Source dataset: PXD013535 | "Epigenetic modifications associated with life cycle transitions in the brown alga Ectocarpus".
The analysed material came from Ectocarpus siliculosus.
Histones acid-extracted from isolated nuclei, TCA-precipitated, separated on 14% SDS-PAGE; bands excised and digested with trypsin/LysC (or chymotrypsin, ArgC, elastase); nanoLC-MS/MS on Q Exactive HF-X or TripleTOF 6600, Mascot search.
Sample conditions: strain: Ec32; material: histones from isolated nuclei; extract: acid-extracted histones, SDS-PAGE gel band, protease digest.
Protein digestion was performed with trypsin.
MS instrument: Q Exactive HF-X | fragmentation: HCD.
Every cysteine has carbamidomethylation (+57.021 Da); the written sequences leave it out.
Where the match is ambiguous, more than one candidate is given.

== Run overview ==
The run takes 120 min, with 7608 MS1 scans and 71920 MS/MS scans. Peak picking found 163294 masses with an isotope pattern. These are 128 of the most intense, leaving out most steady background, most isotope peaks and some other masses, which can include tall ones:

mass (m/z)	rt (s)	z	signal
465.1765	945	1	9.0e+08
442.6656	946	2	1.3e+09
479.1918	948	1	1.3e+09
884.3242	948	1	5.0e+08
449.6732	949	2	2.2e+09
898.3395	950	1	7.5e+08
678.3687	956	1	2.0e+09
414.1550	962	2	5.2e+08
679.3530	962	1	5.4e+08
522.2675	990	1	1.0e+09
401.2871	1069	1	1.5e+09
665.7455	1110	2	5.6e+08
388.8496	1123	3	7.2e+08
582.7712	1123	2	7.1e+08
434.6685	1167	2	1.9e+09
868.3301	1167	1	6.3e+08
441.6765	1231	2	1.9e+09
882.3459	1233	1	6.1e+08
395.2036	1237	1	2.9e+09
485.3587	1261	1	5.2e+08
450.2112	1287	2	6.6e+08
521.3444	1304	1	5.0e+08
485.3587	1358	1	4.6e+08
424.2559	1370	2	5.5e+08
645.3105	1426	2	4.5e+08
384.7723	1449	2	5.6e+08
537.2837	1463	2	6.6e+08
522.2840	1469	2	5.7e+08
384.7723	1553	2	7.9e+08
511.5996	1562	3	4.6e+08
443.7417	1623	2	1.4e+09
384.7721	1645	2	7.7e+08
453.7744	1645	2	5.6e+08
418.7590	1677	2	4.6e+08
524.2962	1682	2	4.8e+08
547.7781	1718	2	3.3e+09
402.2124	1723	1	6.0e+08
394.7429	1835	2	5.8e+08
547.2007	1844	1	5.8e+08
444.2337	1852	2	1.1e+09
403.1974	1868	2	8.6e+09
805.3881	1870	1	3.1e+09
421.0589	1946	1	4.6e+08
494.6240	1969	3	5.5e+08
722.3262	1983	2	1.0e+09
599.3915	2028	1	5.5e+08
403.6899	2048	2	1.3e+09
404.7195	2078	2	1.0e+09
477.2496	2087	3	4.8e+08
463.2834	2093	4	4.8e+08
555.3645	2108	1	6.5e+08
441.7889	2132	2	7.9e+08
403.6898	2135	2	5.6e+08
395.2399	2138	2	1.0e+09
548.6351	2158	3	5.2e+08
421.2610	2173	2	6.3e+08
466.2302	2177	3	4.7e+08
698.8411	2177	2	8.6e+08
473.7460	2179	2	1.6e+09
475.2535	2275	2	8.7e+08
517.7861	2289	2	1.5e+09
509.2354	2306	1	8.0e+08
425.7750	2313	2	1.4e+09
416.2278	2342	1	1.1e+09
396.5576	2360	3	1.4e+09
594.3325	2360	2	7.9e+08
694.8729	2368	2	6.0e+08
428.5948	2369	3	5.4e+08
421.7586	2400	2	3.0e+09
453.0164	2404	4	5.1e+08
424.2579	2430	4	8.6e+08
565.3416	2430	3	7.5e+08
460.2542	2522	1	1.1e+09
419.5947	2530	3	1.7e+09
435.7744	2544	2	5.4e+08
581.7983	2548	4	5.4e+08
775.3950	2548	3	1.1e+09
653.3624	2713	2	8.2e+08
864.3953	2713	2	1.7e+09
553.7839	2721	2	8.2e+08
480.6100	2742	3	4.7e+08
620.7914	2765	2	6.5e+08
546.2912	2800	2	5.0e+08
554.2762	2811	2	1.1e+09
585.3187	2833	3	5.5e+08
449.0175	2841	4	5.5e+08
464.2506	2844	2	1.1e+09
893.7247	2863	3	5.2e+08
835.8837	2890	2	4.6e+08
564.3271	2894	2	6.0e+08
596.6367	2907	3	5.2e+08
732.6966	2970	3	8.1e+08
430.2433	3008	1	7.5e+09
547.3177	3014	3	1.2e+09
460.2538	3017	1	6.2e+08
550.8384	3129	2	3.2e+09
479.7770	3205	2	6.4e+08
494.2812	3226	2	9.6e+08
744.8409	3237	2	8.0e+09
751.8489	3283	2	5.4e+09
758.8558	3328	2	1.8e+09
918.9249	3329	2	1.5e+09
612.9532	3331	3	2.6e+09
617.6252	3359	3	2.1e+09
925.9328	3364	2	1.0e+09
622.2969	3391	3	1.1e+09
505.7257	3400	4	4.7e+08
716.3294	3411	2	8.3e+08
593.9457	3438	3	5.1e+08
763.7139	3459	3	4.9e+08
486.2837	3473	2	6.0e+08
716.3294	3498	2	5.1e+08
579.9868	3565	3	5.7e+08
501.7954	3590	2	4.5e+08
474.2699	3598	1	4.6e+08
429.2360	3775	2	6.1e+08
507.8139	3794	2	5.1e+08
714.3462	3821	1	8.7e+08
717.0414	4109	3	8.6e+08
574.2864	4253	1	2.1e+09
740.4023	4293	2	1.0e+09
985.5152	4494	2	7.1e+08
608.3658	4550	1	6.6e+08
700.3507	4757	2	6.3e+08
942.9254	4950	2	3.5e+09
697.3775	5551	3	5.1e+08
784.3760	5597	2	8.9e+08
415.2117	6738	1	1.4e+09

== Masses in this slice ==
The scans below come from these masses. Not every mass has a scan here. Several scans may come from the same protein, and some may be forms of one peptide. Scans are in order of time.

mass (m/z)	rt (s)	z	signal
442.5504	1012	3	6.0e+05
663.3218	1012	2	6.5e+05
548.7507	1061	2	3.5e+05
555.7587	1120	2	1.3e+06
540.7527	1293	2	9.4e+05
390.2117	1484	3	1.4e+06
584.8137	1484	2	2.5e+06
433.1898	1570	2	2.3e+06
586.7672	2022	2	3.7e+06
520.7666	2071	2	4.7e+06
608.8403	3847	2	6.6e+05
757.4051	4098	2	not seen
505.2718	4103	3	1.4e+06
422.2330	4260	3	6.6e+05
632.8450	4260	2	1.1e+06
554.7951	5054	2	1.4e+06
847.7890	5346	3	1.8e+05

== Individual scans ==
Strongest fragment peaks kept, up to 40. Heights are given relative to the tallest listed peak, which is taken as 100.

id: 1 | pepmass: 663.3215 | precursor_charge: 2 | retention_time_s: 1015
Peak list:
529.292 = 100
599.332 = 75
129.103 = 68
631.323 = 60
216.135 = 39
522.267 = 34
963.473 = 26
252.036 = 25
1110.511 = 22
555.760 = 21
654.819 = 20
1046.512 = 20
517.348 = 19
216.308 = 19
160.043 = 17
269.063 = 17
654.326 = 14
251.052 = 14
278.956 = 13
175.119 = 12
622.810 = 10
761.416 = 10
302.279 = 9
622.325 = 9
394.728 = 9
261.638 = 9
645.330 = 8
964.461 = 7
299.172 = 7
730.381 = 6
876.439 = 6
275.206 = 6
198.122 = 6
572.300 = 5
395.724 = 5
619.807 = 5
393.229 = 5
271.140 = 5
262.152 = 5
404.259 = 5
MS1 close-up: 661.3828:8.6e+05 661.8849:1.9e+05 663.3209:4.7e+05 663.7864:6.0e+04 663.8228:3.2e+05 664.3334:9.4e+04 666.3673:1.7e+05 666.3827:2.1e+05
Peptide: SKM(ox)SDEDLRTK (near certain)
From: Glucose-6-phosphate 1-dehydrogenase (G6PDH, D7FLD0)
Matched peaks: 404.26 is y3; 517.35 is y4; 761.42 is y6; 876.44 is y7; 963.47 is y8; 1110.51 is y9; 555.76 is y9++; 619.81 is y10++; 216.14 is b2; 129.10 is y1-H2O; 1046.51 is y9-CH4SO; 198.12 is b2-H2O; 299.17 is b3-CH4SO; 631.32 is precursor-CH4SO++; 654.33 is precursor-H2O++; 654.82 is precursor-NH3++

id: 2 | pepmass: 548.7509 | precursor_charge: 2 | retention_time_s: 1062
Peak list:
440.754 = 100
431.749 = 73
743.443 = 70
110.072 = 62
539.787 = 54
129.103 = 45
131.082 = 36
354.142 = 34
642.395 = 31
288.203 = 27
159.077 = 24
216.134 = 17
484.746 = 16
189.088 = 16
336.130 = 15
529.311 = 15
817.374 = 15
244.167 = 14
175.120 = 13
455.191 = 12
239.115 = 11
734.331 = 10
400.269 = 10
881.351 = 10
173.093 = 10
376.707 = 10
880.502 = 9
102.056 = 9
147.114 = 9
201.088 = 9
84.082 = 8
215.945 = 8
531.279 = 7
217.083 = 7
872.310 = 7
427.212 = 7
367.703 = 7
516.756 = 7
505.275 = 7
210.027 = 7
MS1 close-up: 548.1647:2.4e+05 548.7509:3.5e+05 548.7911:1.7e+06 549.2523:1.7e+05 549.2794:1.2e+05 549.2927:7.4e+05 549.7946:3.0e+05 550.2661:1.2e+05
Against scan 1, this peptide measures about 229.14 Da lighter. The peaks in common include that scan's b2. Moved by the same mass: that scan's y3 to 175.12 (y1 here), y4 to 288.20 (y2 here), y8 to 734.33 (y6 here).
Peptide: SKM(ox)SDEDLR (very likely)
From: Glucose-6-phosphate 1-dehydrogenase (G6PDH, D7FLD0)
Matched peaks: 175.12 is y1; 288.20 is y2; 734.33 is y6; 216.13 is b2; 817.37 is y7-CH4SO; 84.08 is K-NH3 immonium; 102.06 is E immonium

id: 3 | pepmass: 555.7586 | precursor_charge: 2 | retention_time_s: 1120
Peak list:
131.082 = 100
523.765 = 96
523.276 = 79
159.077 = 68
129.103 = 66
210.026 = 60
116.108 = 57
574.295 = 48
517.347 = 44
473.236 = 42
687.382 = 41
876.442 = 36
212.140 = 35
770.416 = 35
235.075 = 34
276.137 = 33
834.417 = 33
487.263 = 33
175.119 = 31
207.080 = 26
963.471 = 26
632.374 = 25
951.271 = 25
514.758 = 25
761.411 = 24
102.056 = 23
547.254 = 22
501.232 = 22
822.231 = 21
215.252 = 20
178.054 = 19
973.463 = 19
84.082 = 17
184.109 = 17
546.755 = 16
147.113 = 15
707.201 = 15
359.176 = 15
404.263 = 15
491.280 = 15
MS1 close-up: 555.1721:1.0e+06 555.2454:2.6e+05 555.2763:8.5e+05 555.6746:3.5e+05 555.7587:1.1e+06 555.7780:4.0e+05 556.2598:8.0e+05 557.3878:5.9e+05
Compared with scan 1, this peptide measures about 215.13 Da lighter. The peaks in common include scan 1's y3, y4, y6, y7 and y8.
Peptide: M(ox)SDEDLRTK (near certain)
From: Glucose-6-phosphate 1-dehydrogenase (G6PDH, D7FLD0)
Matched peaks: 147.11 is y1; 404.26 is y3; 517.35 is y4; 632.37 is y5; 761.41 is y6; 876.44 is y7; 963.47 is y8; 235.08 is b2; 129.10 is y1-H2O; 473.24 is y8-H2O++; 207.08 is a2; 546.76 is precursor-H2O++; 84.08 is K-NH3 immonium; 102.06 is E immonium

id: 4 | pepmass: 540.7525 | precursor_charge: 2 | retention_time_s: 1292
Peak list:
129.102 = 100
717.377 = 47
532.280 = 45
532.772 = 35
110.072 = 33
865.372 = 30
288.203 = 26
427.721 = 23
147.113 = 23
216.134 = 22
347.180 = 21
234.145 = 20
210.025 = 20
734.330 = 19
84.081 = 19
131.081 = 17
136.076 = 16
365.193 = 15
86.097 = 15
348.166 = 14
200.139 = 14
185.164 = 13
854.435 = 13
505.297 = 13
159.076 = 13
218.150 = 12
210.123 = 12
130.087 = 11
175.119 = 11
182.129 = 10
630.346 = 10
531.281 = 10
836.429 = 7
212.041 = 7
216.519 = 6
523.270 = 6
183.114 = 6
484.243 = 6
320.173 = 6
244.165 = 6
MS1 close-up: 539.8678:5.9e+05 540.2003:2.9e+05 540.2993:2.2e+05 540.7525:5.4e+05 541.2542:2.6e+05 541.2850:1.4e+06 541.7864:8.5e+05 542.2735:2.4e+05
Relative to scan 2, the neutral mass is about 16.00 Da lighter. Shared peaks include that scan's b2, y1, y2 and y6.
Peptide: SKMSDEDLR (near certain)
From: Glucose-6-phosphate 1-dehydrogenase (G6PDH, D7FLD0)
Matched peaks: 175.12 is y1; 288.20 is y2; 734.33 is y6; 865.37 is y7; 216.13 is b2; 84.08 is K-NH3 immonium; 86.10 is L/I immonium
Another precursor seems to contribute: QVHPDTGISK, 2+, precursor 541.28. Ions: 147.11 is y1; 234.15 is y2; 365.19 is b3; 505.30 is y5; 717.38 is y7; 854.44 is y8

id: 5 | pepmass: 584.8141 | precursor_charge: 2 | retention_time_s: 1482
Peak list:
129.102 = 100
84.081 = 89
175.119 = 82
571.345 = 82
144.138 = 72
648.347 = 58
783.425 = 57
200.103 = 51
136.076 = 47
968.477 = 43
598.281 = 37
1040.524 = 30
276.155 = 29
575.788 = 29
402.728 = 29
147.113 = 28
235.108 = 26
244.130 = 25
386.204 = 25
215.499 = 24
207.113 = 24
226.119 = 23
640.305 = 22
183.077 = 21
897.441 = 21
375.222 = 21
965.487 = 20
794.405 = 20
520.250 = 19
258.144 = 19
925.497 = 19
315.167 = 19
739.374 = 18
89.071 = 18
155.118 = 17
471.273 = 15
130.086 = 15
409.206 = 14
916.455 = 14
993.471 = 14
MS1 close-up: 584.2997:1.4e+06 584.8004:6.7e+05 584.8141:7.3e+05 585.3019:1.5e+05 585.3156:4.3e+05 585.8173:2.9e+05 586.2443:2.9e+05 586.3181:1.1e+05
Peptide: KDAAPDPVVEK (near certain)
From: Glucose-6-phosphate 1-dehydrogenase (G6PDH, D7FLD0)
Matched peaks: 147.11 is y1; 276.16 is y2; 375.22 is y3; 571.35 is y5; 783.43 is y7; 925.50 is y9; 1040.52 is y10; 244.13 is b2; 315.17 is b3; 386.20 is b4; 598.28 is b6; 794.41 is b8; 129.10 is y1-H2O; 130.09 is y1-NH3; 258.14 is y2-H2O; 226.12 is b2-H2O; 409.21 is internal-PDPV; 84.08 is K-NH3 immonium

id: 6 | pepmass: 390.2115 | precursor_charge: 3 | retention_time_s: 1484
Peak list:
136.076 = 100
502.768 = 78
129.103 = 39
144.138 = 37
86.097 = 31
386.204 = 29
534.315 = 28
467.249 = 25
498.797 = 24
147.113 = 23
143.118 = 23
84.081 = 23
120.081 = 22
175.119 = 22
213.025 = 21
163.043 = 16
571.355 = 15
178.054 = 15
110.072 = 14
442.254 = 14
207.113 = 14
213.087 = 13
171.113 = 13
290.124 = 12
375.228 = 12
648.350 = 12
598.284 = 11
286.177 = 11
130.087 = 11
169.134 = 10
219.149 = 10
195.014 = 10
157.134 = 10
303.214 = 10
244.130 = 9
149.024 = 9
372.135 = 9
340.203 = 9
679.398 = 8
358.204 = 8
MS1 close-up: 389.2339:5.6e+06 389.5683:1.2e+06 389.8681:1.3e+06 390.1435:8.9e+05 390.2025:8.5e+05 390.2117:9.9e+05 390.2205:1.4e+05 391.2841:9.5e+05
Same neutral mass as scan 5, at another charge and at about the same time. Recurring here: scan 5's b2, b4, b6, y1 and y3.
Peptide: KDAAPDPVVEK (near certain)
From: Glucose-6-phosphate 1-dehydrogenase (G6PDH, D7FLD0)
Matched peaks: 147.11 is y1; 375.23 is y3; 286.18 is y5++; 244.13 is b2; 386.20 is b4; 598.28 is b6; 129.10 is y1-H2O; 130.09 is y1-NH3; 84.08 is K-NH3 immonium

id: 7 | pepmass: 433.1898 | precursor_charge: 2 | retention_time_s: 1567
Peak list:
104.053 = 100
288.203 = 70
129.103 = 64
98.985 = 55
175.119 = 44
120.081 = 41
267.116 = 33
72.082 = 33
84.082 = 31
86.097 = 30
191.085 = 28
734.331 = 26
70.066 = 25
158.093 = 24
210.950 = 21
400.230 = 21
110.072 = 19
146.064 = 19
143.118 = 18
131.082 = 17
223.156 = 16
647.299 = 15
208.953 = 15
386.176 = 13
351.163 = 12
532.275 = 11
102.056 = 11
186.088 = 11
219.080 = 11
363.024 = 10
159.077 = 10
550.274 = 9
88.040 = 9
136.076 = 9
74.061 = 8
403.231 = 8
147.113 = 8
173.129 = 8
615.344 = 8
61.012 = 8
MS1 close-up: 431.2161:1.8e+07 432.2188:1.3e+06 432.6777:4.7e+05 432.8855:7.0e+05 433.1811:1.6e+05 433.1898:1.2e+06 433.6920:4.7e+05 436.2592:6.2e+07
Against scan 4, the neutral mass is about 215.13 Da lighter. Recurring here: scan 4's y1, y2 and y6.
Peptide: MSDEDLR (near certain)
From: Glucose-6-phosphate 1-dehydrogenase (G6PDH, D7FLD0)
Matched peaks: 175.12 is y1; 288.20 is y2; 403.23 is y3; 532.28 is y4; 647.30 is y5; 734.33 is y6; 219.08 is b2; 158.09 is y1-NH3; 191.09 is a2; 86.10 is L/I immonium; 88.04 is D immonium; 102.06 is E immonium; 104.05 is M immonium

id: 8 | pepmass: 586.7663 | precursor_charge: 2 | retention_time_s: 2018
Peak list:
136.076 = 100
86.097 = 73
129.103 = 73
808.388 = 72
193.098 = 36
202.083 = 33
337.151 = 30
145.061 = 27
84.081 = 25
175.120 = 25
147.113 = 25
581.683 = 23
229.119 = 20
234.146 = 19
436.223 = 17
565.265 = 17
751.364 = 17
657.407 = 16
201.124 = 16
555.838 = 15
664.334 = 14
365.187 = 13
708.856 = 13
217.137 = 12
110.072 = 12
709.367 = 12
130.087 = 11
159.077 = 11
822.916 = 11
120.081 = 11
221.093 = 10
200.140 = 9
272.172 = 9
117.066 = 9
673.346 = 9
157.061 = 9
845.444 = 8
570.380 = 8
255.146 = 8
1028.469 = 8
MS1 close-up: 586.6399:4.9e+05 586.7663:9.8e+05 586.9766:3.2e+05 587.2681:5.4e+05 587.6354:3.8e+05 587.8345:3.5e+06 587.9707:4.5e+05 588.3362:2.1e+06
Peptide: SGGYGSVEAMSK (near certain)
From: Glucose-6-phosphate 1-dehydrogenase (G6PDH, D7FLD0)
Matched peaks: 147.11 is y1; 234.15 is y2; 365.19 is y3; 436.22 is y4; 565.27 is y5; 664.33 is y6; 751.36 is y7; 808.39 is y8; 1028.47 is y10; 145.06 is b2; 202.08 is b3; 129.10 is y1-H2O; 130.09 is y1-NH3; 117.07 is a2; 193.10 is internal-GY-CO; 201.12 is internal-VE-CO; 221.09 is internal-GY; 229.12 is internal-VE; 84.08 is K-NH3 immonium; 136.08 is Y immonium

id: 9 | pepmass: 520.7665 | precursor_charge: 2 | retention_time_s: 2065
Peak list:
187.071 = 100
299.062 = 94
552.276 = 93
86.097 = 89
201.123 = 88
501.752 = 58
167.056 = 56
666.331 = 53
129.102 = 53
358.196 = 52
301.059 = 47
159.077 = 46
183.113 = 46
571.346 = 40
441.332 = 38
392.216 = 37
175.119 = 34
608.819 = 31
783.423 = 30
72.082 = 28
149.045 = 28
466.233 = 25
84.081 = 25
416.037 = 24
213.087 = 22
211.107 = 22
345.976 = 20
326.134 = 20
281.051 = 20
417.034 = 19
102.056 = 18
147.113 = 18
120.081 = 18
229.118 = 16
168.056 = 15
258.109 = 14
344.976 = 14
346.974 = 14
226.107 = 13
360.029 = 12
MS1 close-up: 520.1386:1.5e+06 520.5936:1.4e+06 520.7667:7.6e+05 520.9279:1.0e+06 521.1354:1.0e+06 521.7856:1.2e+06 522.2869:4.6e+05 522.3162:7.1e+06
Against scan 5, this peptide measures about 128.10 Da lighter. Recurring here: scan 5's y1, y5 and y7. Moved by the same mass: scan 5's b3 to 187.07 (b2 here), b4 to 258.11 (b3 here).
Peptide: DAAPDPVVEK (very likely)
From: Glucose-6-phosphate 1-dehydrogenase (G6PDH, D7FLD0)
Matched peaks: 147.11 is y1; 571.35 is y5; 783.42 is y7; 392.22 is y7++; 187.07 is b2; 258.11 is b3; 129.10 is y1-H2O; 358.20 is y3-NH3; 159.08 is a2; 72.08 is V immonium; 84.08 is K-NH3 immonium; 102.06 is E immonium

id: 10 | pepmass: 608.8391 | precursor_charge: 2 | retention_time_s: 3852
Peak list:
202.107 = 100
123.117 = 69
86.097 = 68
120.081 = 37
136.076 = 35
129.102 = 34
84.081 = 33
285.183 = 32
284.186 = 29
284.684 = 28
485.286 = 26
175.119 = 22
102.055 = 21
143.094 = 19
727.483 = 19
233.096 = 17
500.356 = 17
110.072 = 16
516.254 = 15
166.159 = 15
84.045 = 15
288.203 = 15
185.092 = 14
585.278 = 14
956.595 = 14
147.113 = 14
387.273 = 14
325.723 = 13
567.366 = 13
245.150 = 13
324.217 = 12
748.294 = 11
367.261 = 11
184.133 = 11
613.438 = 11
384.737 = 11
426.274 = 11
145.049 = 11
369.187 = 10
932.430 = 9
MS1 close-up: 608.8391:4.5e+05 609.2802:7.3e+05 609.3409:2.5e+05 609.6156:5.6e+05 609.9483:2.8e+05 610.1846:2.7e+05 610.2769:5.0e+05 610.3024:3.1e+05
Peptide: EMTQNLLVLR (near certain)
From: Glucose-6-phosphate 1-dehydrogenase (G6PDH, D7FLD0)
Matched peaks: 175.12 is y1; 288.20 is y2; 387.27 is y3; 500.36 is y4; 613.44 is y5; 727.48 is y6; 956.60 is y8; 102.06 is a1; 233.10 is a2; 84.05 is E-H2O immonium; 86.10 is L/I immonium

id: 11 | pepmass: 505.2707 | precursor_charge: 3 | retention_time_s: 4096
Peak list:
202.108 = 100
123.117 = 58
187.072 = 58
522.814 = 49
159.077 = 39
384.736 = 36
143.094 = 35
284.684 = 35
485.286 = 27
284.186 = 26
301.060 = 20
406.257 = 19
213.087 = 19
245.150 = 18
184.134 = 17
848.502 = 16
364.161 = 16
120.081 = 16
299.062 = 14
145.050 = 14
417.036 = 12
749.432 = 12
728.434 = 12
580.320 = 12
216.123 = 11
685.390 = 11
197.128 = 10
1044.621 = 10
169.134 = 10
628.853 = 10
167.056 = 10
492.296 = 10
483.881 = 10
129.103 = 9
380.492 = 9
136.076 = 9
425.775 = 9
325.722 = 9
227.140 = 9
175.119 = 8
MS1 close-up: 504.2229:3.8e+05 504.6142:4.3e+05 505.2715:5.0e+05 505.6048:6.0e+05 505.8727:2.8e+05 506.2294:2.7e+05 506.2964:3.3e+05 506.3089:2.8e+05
Compared with scan 9, this peptide measures about 473.27 Da heavier. Recurring here: that scan's b2. Moved by the same mass, divided by the ion's charge: scan 9's y5 to 1044.62 (y9 here), y7++ to 628.85 (y11++ here).
Peptide: DAAPDPVVEKFLGR (near certain)
From: Glucose-6-phosphate 1-dehydrogenase (G6PDH, D7FLD0)
Matched peaks: 175.12 is y1; 492.30 is y4; 749.43 is y6; 848.50 is y7; 1044.62 is y9; 522.81 is y9++; 628.85 is y11++; 187.07 is b2; 159.08 is a2; 120.08 is F immonium

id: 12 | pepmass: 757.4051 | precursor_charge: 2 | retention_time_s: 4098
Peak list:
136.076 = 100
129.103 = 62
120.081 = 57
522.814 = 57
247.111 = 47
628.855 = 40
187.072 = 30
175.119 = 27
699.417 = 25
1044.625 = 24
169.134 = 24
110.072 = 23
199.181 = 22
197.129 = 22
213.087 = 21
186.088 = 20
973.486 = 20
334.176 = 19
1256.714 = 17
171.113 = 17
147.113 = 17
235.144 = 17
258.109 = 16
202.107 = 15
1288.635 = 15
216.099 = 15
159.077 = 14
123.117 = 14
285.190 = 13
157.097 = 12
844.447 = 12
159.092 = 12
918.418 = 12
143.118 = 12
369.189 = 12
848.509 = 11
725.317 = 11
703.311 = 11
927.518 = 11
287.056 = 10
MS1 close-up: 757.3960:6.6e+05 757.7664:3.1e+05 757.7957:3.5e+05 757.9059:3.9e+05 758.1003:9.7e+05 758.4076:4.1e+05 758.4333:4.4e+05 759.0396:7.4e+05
Same neutral mass as scan 11, at another charge and at about the same time. Recurring here: scan 11's b2, y1, y7, y9, y9++ and y11++.
Peptide: DAAPDPVVEKFLGR (very likely)
From: Glucose-6-phosphate 1-dehydrogenase (G6PDH, D7FLD0)
Matched peaks: 175.12 is y1; 848.51 is y7; 1044.63 is y9; 522.81 is y9++; 1256.71 is y11; 628.86 is y11++; 187.07 is b2; 258.11 is b3; 159.08 is a2; 120.08 is F immonium

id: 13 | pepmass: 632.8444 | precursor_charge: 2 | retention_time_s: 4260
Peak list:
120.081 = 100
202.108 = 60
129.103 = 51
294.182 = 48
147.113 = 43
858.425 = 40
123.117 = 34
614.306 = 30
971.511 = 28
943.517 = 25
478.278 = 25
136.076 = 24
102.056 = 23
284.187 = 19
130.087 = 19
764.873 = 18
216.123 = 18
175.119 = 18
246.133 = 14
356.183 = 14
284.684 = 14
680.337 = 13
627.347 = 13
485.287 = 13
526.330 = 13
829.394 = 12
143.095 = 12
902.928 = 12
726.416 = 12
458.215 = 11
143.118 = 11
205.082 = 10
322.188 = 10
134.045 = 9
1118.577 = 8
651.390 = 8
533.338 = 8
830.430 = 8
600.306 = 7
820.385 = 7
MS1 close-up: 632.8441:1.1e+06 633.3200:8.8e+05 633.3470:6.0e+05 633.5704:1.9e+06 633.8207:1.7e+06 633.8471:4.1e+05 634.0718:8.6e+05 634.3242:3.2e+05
Peptide: RWDGVPFIFK (near certain)
From: Glucose-6-phosphate 1-dehydrogenase (G6PDH, D7FLD0)
Matched peaks: 147.11 is y1; 294.18 is y2; 651.39 is y5; 458.22 is b3; 614.31 is b5; 356.18 is b6++; 858.43 is b7; 971.51 is b8; 1118.58 is b9; 129.10 is y1-H2O; 130.09 is y1-NH3; 830.43 is a7; 943.52 is a8; 120.08 is F immonium
Another precursor seems to contribute: KAQLGEVFEFDRTSLESDGVFR, 4+, precursor 633.32. Ions: 175.12 is y1; 322.19 is y2; 478.28 is y4; 627.35 is b6; 680.34 is y6; 726.42 is b7

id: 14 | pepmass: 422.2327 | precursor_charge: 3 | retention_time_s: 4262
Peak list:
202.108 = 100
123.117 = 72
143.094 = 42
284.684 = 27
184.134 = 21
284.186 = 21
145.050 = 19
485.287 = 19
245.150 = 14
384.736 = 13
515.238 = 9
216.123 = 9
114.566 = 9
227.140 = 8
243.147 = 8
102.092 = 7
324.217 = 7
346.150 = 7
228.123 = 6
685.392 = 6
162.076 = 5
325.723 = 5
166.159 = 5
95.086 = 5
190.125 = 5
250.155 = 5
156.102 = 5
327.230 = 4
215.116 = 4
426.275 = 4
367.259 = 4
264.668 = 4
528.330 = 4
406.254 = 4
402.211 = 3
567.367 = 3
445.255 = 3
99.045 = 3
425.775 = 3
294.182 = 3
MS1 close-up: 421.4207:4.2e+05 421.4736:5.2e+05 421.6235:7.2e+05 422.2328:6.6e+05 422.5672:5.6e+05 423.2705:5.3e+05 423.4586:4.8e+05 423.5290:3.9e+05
Peptide: RWDGVPFIFK (toss-up)
From: Glucose-6-phosphate 1-dehydrogenase (G6PDH, D7FLD0), if the peptide is right
Matched peaks: 294.18 is y2; 515.24 is b4

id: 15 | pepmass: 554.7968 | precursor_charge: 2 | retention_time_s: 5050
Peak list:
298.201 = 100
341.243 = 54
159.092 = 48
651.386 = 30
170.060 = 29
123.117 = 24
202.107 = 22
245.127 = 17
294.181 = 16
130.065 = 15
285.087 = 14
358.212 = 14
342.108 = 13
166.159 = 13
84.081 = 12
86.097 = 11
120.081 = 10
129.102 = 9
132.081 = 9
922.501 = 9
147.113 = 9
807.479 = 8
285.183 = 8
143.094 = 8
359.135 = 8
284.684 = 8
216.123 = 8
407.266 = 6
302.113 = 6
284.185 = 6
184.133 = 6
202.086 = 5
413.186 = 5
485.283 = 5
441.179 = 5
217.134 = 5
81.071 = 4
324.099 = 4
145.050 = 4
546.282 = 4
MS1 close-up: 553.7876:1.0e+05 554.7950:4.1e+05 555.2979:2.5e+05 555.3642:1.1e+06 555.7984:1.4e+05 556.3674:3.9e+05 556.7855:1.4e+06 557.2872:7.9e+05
Relative to scan 13, the neutral mass is about 156.10 Da lighter. The peaks in common include that scan's y1, y2 and y5. Moved by the same mass: that scan's b3 to 302.11 (b2 here).
Peptide: WDGVPFIFK (near certain)
From: Glucose-6-phosphate 1-dehydrogenase (G6PDH, D7FLD0)
Matched peaks: 147.11 is y1; 294.18 is y2; 407.27 is y3; 651.39 is y5; 807.48 is y7; 922.50 is y8; 302.11 is b2; 359.14 is b3; 129.10 is y1-H2O; 546.28 is precursor-NH3++; 358.21 is internal-PFI; 84.08 is K-NH3 immonium; 86.10 is L/I immonium; 120.08 is F immonium; 159.09 is W immonium

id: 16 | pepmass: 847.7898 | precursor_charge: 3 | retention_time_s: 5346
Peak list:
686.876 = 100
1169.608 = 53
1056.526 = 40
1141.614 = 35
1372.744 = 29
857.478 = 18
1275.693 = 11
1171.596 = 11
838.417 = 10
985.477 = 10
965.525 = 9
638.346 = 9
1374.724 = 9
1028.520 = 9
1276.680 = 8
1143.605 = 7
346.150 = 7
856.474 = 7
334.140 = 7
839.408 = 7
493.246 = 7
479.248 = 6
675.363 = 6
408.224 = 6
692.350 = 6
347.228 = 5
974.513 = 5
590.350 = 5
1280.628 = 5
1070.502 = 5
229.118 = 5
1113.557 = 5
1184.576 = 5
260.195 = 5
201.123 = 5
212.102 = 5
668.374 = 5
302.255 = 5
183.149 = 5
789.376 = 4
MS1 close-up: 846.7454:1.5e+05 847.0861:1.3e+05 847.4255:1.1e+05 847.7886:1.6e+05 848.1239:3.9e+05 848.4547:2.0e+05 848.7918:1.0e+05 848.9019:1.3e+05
Peptide: AANRVYYFAIPPNVFLDTAASIK (very likely)
From: Glucose-6-phosphate 1-dehydrogenase (G6PDH, D7FLD0)
Matched peaks: 260.20 is y2; 347.23 is y3; 590.35 is y6; 965.53 is y9; 1275.69 is y12; 638.35 is y12++; 1372.74 is y13; 686.88 is y13++; 675.36 is b6; 838.42 is b7; 985.48 is b8; 493.25 is b8++; 1056.53 is b9; 1169.61 is b10; 201.12 is y4-NH3++; 1141.61 is a10; 212.10 is internal-PN; 229.12 is internal-LD; 408.22 is internal-PPNV; 668.37 is internal-PPNVFL

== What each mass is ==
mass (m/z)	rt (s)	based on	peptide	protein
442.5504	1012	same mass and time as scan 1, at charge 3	SKM(ox)SDEDLRTK	G6PDH
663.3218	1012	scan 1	SKM(ox)SDEDLRTK	G6PDH
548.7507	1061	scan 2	SKM(ox)SDEDLR	G6PDH
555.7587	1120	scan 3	M(ox)SDEDLRTK	G6PDH
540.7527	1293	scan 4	SKMSDEDLR	G6PDH
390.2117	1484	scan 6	KDAAPDPVVEK	G6PDH
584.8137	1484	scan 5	KDAAPDPVVEK	G6PDH
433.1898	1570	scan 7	MSDEDLR	G6PDH
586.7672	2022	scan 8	SGGYGSVEAMSK	G6PDH
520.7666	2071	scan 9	DAAPDPVVEK	G6PDH
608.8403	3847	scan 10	EMTQNLLVLR	G6PDH
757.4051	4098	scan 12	DAAPDPVVEKFLGR	G6PDH
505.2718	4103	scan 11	DAAPDPVVEKFLGR	G6PDH
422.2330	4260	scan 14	RWDGVPFIFK (uncertain)	G6PDH, if the peptide is right
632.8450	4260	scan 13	RWDGVPFIFK	G6PDH
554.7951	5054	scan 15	WDGVPFIFK	G6PDH
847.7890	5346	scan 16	AANRVYYFAIPPNVFLDTAASIK	G6PDH

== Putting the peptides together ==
- Scans 1, 2, 3, 4, 5, 6, 7, 8, 9, 10, 11, 12, 13, 15 and 16: 12 peptides of Glucose-6-phosphate 1-dehydrogenase (G6PDH, D7FLD0). These scans cover residues 61-71, 79-93, 98-109, 141-163, 214-223 and 357-366 of its 529 residues. Scan 14 may belong here too.